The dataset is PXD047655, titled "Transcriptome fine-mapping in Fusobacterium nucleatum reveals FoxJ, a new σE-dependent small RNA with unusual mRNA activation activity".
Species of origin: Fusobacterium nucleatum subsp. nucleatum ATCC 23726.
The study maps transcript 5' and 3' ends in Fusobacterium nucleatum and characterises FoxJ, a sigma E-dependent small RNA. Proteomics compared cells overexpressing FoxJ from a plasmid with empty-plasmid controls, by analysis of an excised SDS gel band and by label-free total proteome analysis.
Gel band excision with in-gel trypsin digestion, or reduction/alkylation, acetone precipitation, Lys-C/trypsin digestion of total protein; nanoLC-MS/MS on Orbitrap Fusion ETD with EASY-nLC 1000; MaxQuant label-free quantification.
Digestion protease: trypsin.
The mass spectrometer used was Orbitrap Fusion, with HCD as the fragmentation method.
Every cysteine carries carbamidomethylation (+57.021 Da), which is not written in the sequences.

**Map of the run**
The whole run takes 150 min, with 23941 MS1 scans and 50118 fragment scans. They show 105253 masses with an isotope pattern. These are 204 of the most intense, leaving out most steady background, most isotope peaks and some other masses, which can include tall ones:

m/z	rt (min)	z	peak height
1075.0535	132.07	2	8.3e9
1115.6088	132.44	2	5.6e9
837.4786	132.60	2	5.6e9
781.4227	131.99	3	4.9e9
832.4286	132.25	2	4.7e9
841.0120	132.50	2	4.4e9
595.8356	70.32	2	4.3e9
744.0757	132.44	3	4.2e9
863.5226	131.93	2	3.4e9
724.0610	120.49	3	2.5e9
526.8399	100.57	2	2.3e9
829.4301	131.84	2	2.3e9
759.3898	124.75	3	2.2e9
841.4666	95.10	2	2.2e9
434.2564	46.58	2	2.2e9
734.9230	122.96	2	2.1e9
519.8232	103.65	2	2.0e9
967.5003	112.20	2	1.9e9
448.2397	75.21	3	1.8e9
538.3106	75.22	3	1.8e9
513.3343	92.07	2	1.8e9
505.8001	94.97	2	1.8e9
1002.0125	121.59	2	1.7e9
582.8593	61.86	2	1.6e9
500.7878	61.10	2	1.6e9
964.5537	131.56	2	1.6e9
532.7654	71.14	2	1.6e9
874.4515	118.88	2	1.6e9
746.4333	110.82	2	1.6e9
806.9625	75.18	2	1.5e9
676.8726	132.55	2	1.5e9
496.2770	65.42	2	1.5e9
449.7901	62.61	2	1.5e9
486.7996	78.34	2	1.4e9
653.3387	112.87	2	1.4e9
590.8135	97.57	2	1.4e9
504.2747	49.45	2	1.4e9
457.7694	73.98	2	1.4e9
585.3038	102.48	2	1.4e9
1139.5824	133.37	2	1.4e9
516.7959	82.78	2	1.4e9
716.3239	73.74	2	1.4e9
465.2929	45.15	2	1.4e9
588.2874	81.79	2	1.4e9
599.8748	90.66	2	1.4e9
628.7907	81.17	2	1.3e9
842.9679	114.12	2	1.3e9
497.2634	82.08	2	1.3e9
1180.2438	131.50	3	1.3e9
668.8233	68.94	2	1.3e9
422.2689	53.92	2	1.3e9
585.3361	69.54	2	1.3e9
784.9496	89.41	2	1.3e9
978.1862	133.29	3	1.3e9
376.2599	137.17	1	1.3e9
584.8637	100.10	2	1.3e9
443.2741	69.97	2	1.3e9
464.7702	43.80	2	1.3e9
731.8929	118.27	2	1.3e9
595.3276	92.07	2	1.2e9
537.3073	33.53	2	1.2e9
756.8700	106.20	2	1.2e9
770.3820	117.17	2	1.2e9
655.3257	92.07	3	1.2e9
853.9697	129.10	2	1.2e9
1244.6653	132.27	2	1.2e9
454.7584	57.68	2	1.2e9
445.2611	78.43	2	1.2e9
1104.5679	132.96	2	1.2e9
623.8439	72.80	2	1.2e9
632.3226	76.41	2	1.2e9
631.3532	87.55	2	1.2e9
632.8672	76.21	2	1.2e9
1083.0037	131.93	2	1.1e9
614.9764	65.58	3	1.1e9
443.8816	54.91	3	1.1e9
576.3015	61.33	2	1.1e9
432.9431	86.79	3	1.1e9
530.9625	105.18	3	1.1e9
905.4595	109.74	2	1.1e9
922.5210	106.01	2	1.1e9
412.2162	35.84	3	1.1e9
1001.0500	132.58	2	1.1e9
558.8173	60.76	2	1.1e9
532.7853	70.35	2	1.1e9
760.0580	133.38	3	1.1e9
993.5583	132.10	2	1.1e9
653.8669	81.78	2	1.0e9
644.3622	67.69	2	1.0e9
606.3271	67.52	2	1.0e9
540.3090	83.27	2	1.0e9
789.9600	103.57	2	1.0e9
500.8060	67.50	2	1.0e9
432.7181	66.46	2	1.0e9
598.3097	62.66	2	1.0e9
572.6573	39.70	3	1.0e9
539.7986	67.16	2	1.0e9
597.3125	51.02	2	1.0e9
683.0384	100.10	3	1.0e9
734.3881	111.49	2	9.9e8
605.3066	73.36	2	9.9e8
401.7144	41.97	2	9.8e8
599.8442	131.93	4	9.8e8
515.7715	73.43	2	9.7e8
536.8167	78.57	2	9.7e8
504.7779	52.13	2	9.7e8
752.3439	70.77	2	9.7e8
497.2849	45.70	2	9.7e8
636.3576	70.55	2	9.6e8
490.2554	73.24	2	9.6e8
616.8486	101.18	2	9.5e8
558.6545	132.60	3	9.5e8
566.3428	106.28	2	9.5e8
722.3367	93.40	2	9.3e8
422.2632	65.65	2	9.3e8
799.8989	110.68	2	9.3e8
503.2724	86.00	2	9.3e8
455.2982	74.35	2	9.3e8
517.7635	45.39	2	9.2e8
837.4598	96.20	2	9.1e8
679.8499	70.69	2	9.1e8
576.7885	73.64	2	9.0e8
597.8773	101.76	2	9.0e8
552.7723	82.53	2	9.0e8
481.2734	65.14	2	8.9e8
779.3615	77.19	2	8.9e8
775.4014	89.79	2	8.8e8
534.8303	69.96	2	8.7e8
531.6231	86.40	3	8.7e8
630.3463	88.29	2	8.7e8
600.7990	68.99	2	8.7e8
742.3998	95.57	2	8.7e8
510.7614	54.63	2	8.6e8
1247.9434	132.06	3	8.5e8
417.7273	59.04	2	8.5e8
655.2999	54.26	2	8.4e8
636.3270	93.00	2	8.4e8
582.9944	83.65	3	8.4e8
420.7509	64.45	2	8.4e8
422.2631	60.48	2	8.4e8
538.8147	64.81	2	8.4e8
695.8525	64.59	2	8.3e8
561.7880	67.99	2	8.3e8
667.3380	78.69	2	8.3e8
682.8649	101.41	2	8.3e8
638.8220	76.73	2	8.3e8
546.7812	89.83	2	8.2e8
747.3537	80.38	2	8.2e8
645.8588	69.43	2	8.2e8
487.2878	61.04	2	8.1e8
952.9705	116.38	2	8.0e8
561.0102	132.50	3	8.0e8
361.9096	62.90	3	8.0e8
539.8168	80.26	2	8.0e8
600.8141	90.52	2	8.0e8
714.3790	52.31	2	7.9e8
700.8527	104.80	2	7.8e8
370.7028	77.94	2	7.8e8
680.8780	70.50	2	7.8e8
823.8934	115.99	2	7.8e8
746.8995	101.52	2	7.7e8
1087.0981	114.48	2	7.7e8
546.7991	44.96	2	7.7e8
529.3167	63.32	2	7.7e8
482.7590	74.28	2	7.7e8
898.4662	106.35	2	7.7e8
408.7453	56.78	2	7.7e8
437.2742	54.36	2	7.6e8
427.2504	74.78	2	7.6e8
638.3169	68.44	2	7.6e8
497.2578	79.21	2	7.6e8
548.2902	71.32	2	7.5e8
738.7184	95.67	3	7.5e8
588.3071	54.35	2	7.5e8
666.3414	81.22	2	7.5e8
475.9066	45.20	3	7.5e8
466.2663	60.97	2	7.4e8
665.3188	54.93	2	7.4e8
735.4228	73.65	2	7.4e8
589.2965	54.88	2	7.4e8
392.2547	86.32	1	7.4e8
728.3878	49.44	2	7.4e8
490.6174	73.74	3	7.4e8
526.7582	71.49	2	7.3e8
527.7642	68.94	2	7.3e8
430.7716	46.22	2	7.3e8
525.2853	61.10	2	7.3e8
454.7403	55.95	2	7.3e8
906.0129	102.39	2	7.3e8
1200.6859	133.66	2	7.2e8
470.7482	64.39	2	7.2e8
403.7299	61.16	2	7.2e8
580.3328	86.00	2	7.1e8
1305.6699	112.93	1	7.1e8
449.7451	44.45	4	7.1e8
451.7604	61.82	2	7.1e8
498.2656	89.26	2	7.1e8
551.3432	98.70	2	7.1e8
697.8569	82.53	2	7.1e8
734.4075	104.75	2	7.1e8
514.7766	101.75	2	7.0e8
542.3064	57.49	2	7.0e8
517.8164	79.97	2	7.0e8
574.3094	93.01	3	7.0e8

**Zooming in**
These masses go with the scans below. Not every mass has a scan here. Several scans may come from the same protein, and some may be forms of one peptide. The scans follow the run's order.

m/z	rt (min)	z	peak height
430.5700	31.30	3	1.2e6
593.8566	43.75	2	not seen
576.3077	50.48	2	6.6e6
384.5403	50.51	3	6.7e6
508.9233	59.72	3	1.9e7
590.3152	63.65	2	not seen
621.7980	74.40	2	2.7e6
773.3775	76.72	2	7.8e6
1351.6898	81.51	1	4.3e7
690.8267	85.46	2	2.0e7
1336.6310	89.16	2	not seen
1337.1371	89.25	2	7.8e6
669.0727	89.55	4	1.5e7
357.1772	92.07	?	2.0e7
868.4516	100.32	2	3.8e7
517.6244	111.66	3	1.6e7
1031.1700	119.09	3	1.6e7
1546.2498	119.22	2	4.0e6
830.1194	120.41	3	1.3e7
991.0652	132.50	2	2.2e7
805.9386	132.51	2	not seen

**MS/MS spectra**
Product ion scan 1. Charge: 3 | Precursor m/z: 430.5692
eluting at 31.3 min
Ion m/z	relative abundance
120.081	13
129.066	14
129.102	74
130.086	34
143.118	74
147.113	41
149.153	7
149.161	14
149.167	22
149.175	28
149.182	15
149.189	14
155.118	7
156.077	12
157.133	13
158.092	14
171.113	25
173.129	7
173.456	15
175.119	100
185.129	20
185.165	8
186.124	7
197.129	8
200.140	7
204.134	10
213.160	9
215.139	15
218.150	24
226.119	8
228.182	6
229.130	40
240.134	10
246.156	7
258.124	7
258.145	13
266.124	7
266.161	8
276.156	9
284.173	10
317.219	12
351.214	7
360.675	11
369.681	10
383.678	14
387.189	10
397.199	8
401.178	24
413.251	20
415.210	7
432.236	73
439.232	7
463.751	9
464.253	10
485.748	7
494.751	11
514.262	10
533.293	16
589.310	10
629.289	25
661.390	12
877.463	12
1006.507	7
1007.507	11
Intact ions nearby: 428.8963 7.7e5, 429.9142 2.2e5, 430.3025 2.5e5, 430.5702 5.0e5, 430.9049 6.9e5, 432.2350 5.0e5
Possible sequences:
#1 LGIETDKKEEK (confidence 99%)
Protein: Papain family cysteine protease (HMPREF0397_1736, D5REV1)
Fragment annotation:
129.102 y1-H2O+
143.118 a2+
147.113 y1+
130.086 y1-NH3+
171.113 b2+
533.293 y4+
258.145 y2-H2O+
877.463 y7+
661.390 y5+
494.751 y8-H2O++
387.189 y3-H2O+
276.156 y2+
439.232 y7++
1006.507 y8+

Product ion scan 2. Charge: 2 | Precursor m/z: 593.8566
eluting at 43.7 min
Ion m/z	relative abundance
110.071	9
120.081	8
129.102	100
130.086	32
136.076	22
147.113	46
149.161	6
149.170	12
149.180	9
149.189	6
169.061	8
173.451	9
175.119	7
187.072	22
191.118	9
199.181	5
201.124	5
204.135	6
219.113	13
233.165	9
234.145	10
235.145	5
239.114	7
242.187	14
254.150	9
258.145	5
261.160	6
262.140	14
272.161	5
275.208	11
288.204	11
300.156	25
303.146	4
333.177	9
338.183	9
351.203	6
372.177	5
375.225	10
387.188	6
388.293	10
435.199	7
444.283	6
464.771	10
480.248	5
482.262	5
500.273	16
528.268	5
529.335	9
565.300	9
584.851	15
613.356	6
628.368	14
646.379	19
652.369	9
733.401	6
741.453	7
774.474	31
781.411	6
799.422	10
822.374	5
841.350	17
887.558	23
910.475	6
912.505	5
Possible sequences:
#1 EGIIKEELKK (confidence 99%)
Protein: Phosphate acyltransferase (plsX, Q8RGX8)
Fragment annotation:
129.102 y1-H2O+
147.113 y1+
130.086 y1-NH3+
774.474 y6+
300.156 b3+
887.558 y7+
187.072 b2+
646.379 y5+
500.273 internal-IKEE
584.851 precursor-H2O++
628.368 y5-H2O+
275.208 y2+
388.293 y3+
799.422 b7+
529.335 y9++
652.369 b6-H2O+
169.061 b2-H2O+
781.411 b7-H2O+
444.283 y7++
387.188 internal-KEE
912.505 b8+
272.161 a3+
372.177 internal-EEL

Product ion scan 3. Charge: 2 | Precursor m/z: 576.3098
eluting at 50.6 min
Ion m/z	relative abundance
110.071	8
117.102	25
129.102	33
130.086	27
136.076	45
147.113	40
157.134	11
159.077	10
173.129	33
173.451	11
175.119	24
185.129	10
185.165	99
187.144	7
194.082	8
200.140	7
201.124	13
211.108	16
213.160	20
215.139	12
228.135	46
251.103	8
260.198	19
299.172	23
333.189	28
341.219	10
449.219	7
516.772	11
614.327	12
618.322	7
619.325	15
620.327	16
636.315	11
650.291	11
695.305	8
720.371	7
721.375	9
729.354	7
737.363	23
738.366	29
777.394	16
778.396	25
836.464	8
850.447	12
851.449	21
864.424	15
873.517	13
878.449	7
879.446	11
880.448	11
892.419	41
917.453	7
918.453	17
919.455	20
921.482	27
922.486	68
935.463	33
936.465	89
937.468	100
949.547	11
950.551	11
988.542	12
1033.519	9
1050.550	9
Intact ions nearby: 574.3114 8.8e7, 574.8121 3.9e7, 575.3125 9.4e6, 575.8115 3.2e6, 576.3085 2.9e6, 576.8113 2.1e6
Possible sequences:
#1 YDTNRIEIK (confidence 98%)
Protein: Phosphate acyltransferase (plsX, Q8RGX8)
Fragment annotation:
136.076 immonium Y
892.419 b7+
147.113 y1+
129.102 y1-H2O+
130.086 y1-NH3+
260.198 y2+
864.424 a7+
873.517 y7+
988.542 y8+
650.291 b5+
251.103 a2+

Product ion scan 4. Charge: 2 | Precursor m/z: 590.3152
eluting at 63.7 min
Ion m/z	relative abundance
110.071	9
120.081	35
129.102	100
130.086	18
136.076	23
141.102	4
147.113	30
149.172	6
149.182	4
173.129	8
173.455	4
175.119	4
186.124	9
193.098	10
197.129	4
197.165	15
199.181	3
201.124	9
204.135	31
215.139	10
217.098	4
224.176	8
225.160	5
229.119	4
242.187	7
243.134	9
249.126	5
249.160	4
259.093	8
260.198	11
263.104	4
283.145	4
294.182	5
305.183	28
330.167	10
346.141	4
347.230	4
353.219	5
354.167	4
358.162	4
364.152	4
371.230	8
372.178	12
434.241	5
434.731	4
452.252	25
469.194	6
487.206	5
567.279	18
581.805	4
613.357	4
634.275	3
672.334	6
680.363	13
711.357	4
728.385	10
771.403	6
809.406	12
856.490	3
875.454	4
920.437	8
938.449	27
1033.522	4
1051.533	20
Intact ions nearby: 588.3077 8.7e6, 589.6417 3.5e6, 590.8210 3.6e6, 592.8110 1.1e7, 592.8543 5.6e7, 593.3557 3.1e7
Possible sequences:
#1 KLEEIDFTGK (confidence 99%)
Protein: Flavodoxin (HMPREF0397_0602, D5RBL7)
Fragment annotation:
129.102 y1-H2O+
120.081 immonium F
204.135 y2+
147.113 y1+
305.183 y3+
938.449 y8+
452.252 y4+
1051.533 y9+
130.086 y1-NH3+
567.279 y5+
680.363 y6+
809.406 y7+
372.178 internal-LEE
728.385 b6+
215.139 internal-LE-CO
243.134 internal-LE
186.124 y2-H2O+
201.124 internal-ID-CO
920.437 y8-H2O+
371.230 b3+
224.176 b2-H2O+
259.093 internal-EE
242.187 b2+
353.219 b3-H2O+
487.206 internal-EEID
434.241 y4-H2O+
225.160 b2-NH3+
249.126 internal-FT
1033.522 b9+
229.119 internal-ID
263.104 internal-DF
364.152 internal-DFT
358.162 internal-EID
581.805 precursor-NH3++
613.357 b5+
875.454 b7+
354.167 internal-LEE-H2O
711.357 b6-NH3+
346.141 internal-DFT-H2O

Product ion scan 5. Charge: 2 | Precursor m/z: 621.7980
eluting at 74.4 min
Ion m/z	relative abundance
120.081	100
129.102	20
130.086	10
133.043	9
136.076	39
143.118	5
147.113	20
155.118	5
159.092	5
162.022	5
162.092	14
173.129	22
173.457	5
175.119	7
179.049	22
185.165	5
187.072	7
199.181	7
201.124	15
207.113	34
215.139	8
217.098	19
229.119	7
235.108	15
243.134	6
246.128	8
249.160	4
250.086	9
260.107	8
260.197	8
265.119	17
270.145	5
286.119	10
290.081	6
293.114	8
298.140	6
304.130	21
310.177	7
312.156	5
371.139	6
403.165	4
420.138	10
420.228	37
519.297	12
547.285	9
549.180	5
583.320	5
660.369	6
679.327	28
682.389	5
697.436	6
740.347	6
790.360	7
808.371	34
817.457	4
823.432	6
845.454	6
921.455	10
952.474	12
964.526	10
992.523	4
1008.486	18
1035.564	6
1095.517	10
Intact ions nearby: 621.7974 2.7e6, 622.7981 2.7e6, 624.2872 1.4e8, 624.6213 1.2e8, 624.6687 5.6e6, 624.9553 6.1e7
Possible sequences:
#1 FSSLECVCIK (confidence 99%)
Protein: Oxidoreductase, short chain dehydrogenase/reductase family protein (HMPREF0397_1018, D5RCT3)
Fragment annotation:
120.081 immonium F
420.228 y3+
207.113 a2+
808.371 y6+
679.327 y5+
173.129 internal-SL-CO
304.130 b3-H2O+
129.102 y1-H2O+
147.113 y1+
217.098 b2-H2O+
1008.486 y8+
235.108 b2+
201.124 internal-SL
519.297 y4+
1095.517 y9+
921.455 y7+
130.086 y1-NH3+
420.138 internal-CVC
133.043 immonium C(cam)
260.197 y2+
215.139 internal-LE-CO
260.107 internal-CV
790.360 y6-H2O+
243.134 internal-LE
290.081 internal-EC
549.180 internal-ECVC
403.165 internal-LEC

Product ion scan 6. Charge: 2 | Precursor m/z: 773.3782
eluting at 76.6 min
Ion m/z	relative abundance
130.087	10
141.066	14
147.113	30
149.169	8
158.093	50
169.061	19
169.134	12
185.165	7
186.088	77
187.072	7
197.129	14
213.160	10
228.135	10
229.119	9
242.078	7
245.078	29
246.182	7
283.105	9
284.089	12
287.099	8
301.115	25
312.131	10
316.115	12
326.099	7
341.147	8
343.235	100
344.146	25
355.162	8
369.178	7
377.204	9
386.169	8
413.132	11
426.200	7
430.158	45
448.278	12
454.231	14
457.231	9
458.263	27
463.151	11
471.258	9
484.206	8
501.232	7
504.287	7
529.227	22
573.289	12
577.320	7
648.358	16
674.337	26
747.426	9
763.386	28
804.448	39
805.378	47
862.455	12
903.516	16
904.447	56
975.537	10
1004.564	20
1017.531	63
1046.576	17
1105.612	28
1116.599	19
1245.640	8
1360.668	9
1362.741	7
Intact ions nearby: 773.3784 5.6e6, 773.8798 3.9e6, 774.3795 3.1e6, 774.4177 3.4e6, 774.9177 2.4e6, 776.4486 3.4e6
Possible sequences:
#1 NADEVIVMTDDPVK (confidence 99%)
Protein: Phosphate acyltransferase (plsX, Q8RGX8)
Fragment annotation:
343.235 y3+
186.088 b2+
1017.531 y9+
904.447 y8+
158.093 a2+
805.378 y7+
430.158 b4+
147.113 y1+
245.078 internal-DE
458.263 y4+
674.337 y6+
344.146 internal-DEV
301.115 b3+
529.227 b5+
1116.599 y10+
169.061 b2-NH3+
197.129 internal-PV
169.134 internal-PV-CO
284.089 b3-NH3+
316.115 internal-ADE
573.289 y5+
413.132 b4-NH3+
463.151 internal-MTDD
130.087 y1-NH3+
213.160 internal-VI
1360.668 y12+
229.119 internal-EV
457.231 internal-DEVI
283.105 b3-H2O+
1245.640 y11+
187.072 internal-AD
501.232 a5+
185.165 internal-VI-CO
246.182 y2+

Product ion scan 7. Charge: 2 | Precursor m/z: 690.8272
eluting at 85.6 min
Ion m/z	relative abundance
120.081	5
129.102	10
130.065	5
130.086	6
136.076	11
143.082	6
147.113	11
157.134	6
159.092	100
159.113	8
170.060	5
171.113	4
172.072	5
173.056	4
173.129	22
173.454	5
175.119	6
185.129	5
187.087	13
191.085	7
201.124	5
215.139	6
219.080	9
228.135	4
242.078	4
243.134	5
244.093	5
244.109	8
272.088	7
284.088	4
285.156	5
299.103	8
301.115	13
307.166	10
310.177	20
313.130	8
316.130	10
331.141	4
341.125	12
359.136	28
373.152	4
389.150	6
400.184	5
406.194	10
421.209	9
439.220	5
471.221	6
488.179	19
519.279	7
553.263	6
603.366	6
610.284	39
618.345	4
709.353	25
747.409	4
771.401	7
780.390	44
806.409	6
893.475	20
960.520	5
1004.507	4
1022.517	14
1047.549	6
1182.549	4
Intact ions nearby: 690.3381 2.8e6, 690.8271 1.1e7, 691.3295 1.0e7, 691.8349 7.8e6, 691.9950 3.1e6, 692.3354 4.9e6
Possible sequences:
#1 DSSMNVCIDLVK (confidence 90%)
Protein: Phosphate acyltransferase (plsX, Q8RGX8)
Fragment annotation:
147.113 y1+
129.102 y1-H2O+
272.088 b3-H2O+
130.086 y1-NH3+
960.520 y8+
747.409 y6+

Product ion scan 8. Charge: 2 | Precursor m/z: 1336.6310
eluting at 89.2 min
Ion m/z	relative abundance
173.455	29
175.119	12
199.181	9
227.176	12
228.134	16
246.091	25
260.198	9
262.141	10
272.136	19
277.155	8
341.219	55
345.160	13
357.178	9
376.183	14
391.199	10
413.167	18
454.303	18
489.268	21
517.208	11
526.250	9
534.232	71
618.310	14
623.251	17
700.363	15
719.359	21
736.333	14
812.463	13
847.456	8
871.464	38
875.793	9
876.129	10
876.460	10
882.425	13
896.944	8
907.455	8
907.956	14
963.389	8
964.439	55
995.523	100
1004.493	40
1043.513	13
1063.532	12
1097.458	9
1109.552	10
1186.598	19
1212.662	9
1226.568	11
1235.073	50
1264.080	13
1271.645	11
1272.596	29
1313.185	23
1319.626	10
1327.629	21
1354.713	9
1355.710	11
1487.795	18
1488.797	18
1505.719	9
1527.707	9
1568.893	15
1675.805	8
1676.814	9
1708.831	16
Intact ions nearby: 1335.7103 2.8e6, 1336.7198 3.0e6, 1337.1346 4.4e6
Possible sequences:
#1 RDFDTTLDLTQIRPYGDTMNDGK (confidence 90%)
Protein: Lysine 5,6-aminomutase beta subunit (FN1862, Q8RHX8)
Fragment annotation:
534.232 b4+
964.439 b8+
1235.073 b21++
1004.493 b17++
1327.629 precursor-H2O++
272.136 b2+
1708.831 y15+
736.333 b6+
1226.568 b21-NH3++
517.208 b4-NH3+
1097.458 y10+

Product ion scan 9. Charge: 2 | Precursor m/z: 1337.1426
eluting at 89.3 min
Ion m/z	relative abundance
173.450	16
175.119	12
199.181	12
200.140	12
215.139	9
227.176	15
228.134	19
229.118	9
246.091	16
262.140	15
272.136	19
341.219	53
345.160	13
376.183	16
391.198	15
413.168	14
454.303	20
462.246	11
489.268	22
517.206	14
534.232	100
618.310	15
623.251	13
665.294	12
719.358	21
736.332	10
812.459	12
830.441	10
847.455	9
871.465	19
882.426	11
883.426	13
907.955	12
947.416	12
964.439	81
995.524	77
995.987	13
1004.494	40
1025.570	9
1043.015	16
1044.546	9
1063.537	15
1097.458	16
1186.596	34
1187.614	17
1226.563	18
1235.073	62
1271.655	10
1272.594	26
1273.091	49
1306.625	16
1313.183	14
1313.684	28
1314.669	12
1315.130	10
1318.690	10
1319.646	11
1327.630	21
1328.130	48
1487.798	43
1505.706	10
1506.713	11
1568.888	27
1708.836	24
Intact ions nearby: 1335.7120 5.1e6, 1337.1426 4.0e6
Possible sequences:
#1 RDFDTTLDLTQIRPYGDTMNDGK with an M+1 precursor (confidence 90%)
Protein: Lysine 5,6-aminomutase beta subunit (FN1862, Q8RHX8)
Fragment annotation:
534.232 b4+
964.439 b8+
1235.073 b21++
1328.130 precursor-NH3++
1004.494 b17++
1708.836 y15+
1327.630 precursor-H2O++
272.136 b2+
1226.563 b21-NH3++
1097.458 y10+
1306.625 b11+
517.206 b4-NH3+
995.987 b17-NH3++
665.294 y6+
947.416 b8-NH3+
736.332 b6+

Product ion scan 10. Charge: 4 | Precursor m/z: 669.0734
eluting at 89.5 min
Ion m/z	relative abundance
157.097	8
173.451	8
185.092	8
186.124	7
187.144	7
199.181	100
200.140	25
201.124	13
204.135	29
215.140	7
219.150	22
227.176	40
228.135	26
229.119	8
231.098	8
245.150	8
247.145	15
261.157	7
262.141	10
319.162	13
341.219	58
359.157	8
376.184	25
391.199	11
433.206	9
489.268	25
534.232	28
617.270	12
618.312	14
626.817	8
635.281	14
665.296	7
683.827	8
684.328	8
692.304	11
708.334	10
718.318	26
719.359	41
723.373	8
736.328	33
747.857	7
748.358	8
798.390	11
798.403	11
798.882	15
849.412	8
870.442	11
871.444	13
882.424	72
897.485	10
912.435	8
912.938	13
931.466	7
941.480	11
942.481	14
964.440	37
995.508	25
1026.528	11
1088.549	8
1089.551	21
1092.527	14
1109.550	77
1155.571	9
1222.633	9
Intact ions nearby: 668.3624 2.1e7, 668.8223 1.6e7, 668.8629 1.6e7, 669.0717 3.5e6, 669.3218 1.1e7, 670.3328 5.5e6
Possible sequences:
#1 RDFDTTLDLTQIRPYGDTMNDGK with an M+1 precursor (confidence 99%)
Protein: Lysine 5,6-aminomutase beta subunit (FN1862, Q8RHX8)
Fragment annotation:
964.440 b8+
736.328 b6+
204.135 y2+
534.232 b4+
718.318 b6-H2O+
635.281 b5+
912.938 y16++ iso1
319.162 y3+
617.270 b5-H2O+
708.334 a6+
433.206 y4+
912.435 y16++
684.328 y12++ iso1
748.358 y13++ iso1
849.412 b7+
683.827 y12++
747.857 y13++
186.124 y2-H2O+
665.296 y6+

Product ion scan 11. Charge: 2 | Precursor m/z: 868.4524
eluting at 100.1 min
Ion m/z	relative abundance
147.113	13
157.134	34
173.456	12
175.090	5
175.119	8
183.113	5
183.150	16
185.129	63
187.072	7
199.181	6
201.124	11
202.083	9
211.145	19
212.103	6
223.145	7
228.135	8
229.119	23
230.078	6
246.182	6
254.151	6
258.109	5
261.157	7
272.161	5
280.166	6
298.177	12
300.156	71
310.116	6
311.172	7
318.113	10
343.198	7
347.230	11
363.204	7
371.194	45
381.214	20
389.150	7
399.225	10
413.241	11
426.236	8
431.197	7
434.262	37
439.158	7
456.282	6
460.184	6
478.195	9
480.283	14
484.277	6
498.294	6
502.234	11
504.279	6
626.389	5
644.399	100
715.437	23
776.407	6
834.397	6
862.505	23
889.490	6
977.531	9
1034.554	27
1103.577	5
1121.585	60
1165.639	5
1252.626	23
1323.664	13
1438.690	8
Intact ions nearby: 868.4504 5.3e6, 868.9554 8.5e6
Possible sequences:
#1 IALDAMSGDFAPISTVK (confidence 99%)
Protein: Phosphate acyltransferase (plsX, Q8RGX8)
Fragment annotation:
644.399 y6+
300.156 internal-ALD
185.129 b2+
1121.585 y11+
371.194 internal-ALDA
434.262 y4+
157.134 a2+
1034.554 y10+
715.437 y7+
862.505 y8+
229.119 internal-LD
1252.626 y12+
211.145 internal-PI
183.150 internal-PI-CO
147.113 y1+
1323.664 y13+
298.177 internal-PIS
413.241 b4+
201.124 internal-IS
347.230 y3+
318.113 internal-DAM
399.225 internal-PIST
977.531 y9+
1438.690 y14+
187.072 internal-DA
431.197 internal-LDAM
498.294 internal-PISTV
456.282 a5+
280.166 internal-PIS-H2O
246.182 y2+
484.277 b5+
1103.577 y11-H2O+
183.113 internal-IS-H2O
626.389 y6-H2O+

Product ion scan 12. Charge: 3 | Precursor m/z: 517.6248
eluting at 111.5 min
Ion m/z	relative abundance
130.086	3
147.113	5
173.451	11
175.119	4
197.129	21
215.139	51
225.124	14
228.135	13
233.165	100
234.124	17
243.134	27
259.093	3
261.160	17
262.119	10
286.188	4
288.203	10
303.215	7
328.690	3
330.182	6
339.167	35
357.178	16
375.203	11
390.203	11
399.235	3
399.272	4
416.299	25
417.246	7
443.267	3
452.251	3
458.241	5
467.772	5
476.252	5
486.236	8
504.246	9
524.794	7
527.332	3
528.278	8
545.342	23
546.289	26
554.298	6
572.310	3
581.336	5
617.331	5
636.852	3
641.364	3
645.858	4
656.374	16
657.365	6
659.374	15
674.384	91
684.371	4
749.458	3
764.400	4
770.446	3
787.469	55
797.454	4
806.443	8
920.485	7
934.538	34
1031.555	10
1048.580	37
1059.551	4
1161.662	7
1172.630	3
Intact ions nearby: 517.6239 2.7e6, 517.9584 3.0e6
Possible sequences:
#1 FIELNFIEELRK (confidence 99%)
Protein: Phosphate acyltransferase (plsX, Q8RGX8)
Fragment annotation:
233.165 a2+
674.384 y5+
787.469 y6+
215.139 internal-IE-CO
1048.580 y8+
339.167 internal-ELN-H2O
934.538 y7+
243.134 internal-IE
416.299 y3+
545.342 y4+
234.124 internal-NF-CO
261.160 b2+
357.178 internal-ELN
656.374 y5-H2O+
225.124 internal-IE-H2O
228.135 internal-LN
375.203 internal-LNF
390.203 b3+
262.119 internal-NF
1031.555 y8-NH3+
504.246 internal-ELNF
528.278 internal-EELR
524.794 y8++
1161.662 y9+
303.215 y2+
147.113 y1+
617.331 b5+
467.772 y7++
581.336 y9++
645.858 y10++
764.400 b6+
399.272 y3-NH3+
286.188 y2-NH3+
636.852 y10-H2O++
259.093 internal-EE
130.086 y1-NH3+
328.690 y5-H2O++
399.235 internal-ELR
527.332 y4-H2O+
770.446 y6-NH3+

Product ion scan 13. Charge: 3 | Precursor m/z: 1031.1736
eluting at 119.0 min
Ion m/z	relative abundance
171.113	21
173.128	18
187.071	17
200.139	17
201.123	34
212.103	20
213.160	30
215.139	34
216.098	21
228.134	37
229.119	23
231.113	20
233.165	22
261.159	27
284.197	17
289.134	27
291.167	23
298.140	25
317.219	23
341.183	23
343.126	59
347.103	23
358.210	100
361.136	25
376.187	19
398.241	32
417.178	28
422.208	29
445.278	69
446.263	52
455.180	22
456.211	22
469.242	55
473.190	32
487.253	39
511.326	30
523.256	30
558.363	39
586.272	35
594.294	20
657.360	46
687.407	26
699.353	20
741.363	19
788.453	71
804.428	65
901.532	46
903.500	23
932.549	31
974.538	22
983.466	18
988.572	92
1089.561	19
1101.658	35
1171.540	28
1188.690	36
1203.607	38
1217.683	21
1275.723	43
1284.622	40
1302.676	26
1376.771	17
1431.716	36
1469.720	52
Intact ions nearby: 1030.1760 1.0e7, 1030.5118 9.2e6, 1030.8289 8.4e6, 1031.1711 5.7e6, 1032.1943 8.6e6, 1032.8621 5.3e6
Possible sequences:
#1 DSGTLFLDLGANSDSKPEFLNQFATMGSK with an M+1 precursor (confidence 85%)
Protein: Phosphate acyltransferase (plsX, Q8RGX8)
Fragment annotation:
343.126 b4-H2O+
1469.720 y13+
1284.622 b24++
523.256 y5+
422.208 y4+
289.134 y6-NH3++
361.136 b4+
291.167 y3+
456.211 b5-H2O+
594.294 y6+
741.363 y7+
983.466 y9+

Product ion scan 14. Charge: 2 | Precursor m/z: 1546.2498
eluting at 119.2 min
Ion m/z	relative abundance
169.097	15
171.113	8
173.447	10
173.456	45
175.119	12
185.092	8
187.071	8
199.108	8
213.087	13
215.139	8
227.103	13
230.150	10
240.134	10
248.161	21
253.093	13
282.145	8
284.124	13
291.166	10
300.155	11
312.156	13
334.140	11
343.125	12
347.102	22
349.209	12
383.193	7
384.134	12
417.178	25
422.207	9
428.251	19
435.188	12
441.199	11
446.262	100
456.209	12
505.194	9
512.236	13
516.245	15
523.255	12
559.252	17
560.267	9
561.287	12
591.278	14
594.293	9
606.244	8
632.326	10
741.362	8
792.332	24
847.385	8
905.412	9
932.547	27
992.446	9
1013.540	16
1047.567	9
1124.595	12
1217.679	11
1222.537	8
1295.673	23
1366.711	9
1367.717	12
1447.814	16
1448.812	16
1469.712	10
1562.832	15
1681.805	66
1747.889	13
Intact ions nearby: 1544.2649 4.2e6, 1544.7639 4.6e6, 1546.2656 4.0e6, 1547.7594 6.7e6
Possible sequences:
#1 DSGTLFLDLGANSDSKPEFLNQFATMGSK with an M+1 precursor (confidence 60%)
Protein: Phosphate acyltransferase (plsX, Q8RGX8), if the peptide is right
Fragment annotation:
523.255 y5+
456.209 b5-H2O+
343.125 b4-H2O+
1469.712 y13+
291.166 y3+
594.293 y6+
422.207 y4+
741.362 y7+

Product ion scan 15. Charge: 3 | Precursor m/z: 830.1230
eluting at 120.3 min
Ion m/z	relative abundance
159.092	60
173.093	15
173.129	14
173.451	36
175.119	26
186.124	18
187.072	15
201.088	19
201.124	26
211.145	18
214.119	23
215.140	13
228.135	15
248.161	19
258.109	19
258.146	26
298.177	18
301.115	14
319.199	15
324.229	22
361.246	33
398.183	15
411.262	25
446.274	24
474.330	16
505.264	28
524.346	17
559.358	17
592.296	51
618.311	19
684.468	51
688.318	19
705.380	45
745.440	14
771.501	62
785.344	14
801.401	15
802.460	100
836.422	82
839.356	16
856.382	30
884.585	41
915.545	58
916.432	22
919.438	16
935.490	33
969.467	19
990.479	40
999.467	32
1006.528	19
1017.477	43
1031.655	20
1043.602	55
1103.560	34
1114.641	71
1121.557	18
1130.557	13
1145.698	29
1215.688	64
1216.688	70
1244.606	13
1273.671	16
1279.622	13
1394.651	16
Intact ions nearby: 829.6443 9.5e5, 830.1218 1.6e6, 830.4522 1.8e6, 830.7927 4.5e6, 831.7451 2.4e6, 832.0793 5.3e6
Possible sequences:
#1 LSDKEDLDTINVNFISPLILTK (confidence 99%)
Protein: Oxidoreductase, short chain dehydrogenase/reductase family protein (HMPREF0397_1018, D5RCT3)
Fragment annotation:
771.501 y7+
684.468 y6+
1017.477 b9+
884.585 y8+
361.246 y3+
999.467 b9-H2O+
1145.698 y10+
201.124 b2+
411.262 internal-ISPL
916.432 b8+
324.229 internal-PLI
1031.655 y9+
688.318 b6+
248.161 y2+
298.177 internal-ISP
474.330 y4+
801.401 b7+
173.129 a2+
1244.606 b11+
1130.557 b10+

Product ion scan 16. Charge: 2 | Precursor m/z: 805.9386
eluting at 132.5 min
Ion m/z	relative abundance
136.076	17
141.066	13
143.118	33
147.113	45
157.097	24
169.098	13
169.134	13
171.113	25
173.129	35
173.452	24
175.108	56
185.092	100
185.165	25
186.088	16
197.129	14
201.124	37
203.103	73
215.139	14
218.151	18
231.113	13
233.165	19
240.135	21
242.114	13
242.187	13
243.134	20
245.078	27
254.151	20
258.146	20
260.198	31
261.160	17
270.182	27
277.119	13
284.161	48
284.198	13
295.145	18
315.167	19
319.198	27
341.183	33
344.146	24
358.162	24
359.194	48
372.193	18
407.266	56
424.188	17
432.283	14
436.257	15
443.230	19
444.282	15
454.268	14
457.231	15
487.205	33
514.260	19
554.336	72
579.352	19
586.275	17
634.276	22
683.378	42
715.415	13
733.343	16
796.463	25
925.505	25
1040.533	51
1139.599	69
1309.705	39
Possible sequences:
#1 TTVGIVDEIEFFLK (confidence 99%)
Protein: Flavodoxin (HMPREF0397_0602, D5RBL7)
Fragment annotation:
185.092 b2-H2O+
203.103 b2+
554.336 y4+
1139.599 y9+
175.108 a2+
407.266 y3+
1040.533 y8+
284.161 b3-H2O+
359.194 b4+
147.113 y1+
683.378 y5+
1309.705 y11+
201.124 internal-TV
173.129 internal-TV-CO
487.205 internal-DEIE
341.183 b4-H2O+
143.118 internal-GI-CO
260.198 y2+
245.078 internal-DE
270.182 internal-VGI
796.463 y6+
925.505 y7+
171.113 internal-GI
157.097 internal-VG
358.162 internal-DEI
344.146 internal-VDE
240.135 internal-TVG-H2O
243.134 internal-EI
258.146 internal-TVG
233.165 internal-FL-CO
295.145 internal-FF
424.188 internal-EFF
261.160 internal-FL
457.231 internal-IVDE
215.139 internal-EI-CO
454.268 b5-H2O+
277.119 internal-EF
242.187 y2-H2O+

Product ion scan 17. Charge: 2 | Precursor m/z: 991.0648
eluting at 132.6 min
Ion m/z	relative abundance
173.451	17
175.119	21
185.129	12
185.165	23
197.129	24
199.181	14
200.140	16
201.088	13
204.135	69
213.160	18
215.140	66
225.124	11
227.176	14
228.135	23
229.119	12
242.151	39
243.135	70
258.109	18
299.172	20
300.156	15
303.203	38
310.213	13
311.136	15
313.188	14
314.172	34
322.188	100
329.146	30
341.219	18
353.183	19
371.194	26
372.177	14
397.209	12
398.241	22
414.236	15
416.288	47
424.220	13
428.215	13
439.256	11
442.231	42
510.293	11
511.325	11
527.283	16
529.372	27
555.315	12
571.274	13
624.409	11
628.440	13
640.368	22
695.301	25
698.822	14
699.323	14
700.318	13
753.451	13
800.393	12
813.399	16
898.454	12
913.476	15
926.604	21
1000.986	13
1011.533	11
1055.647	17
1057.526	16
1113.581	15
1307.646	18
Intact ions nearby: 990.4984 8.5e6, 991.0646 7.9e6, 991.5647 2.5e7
Possible sequences:
#1 GAIEALEEIEGLQVILVGK (confidence 99%)
Protein: Phosphate acyltransferase (plsX, Q8RGX8)
Fragment annotation:
204.135 y2+
416.288 y4+
442.231 b5+
242.151 b3+
303.203 y3+
314.172 internal-AIE
529.372 y5+
371.194 b4+
398.241 internal-GLQV
926.604 y9+
299.172 internal-GLQ
353.183 b4-H2O+
341.219 internal-LQV
1055.647 y10+
813.399 b8+
414.236 a5+
300.156 internal-IEG
372.177 internal-LEE
628.440 y6+
428.215 internal-EGLQ
424.220 b5-H2O+
555.315 b6+

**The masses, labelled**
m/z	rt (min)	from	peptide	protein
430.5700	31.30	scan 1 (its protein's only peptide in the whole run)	LGIETDKKEEK	Papain family cysteine protease (D5REV1) (rests on one peptide)
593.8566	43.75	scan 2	EGIIKEELKK	plsX
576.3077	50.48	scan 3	YDTNRIEIK	plsX
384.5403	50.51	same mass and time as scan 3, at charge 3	YDTNRIEIK	plsX
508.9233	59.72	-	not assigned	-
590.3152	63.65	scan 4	KLEEIDFTGK	Flavodoxin (D5RBL7)
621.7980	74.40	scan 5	FSSLECVCIK	Oxidoreductase, short chain dehydrogenase/reductase family protein (D5RCT3)
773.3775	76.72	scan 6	NADEVIVMTDDPVK	plsX
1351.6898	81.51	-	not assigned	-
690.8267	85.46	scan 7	DSSMNVCIDLVK	plsX
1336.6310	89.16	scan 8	RDFDTTLDLTQIRPYGDTMNDGK	FN1862
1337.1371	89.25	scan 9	RDFDTTLDLTQIRPYGDTMNDGK with an M+1 precursor	FN1862
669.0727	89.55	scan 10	RDFDTTLDLTQIRPYGDTMNDGK with an M+1 precursor	FN1862
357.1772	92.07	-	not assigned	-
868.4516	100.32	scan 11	IALDAMSGDFAPISTVK	plsX
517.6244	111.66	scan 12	FIELNFIEELRK	plsX
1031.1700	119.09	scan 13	DSGTLFLDLGANSDSKPEFLNQFATMGSK with an M+1 precursor	plsX
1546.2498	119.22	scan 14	DSGTLFLDLGANSDSKPEFLNQFATMGSK with an M+1 precursor (uncertain)	plsX, if the peptide is right
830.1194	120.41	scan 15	LSDKEDLDTINVNFISPLILTK	Oxidoreductase, short chain dehydrogenase/reductase family protein (D5RCT3)
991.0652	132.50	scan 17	GAIEALEEIEGLQVILVGK	plsX
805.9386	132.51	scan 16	TTVGIVDEIEFFLK	Flavodoxin (D5RBL7)

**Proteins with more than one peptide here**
- Scans 2, 3, 6, 7, 11, 12, 13 and 17: 8 peptides of Phosphate acyltransferase (plsX, Q8RGX8). These scans cover residues 3-48, 51-73, 80-91, 135-163 and 316-327 of its 332 residues. Scan 14 may belong here too.
- Scans 4 and 16: 2 peptides of Flavodoxin (HMPREF0397_0602, D5RBL7). These scans cover residues 22-35 and 79-88 of its 175 residues.
- Scans 5 and 15: 2 peptides of Oxidoreductase, short chain dehydrogenase/reductase family protein (HMPREF0397_1018, D5RCT3). These scans cover residues 49-58 and 94-115 of its 257 residues.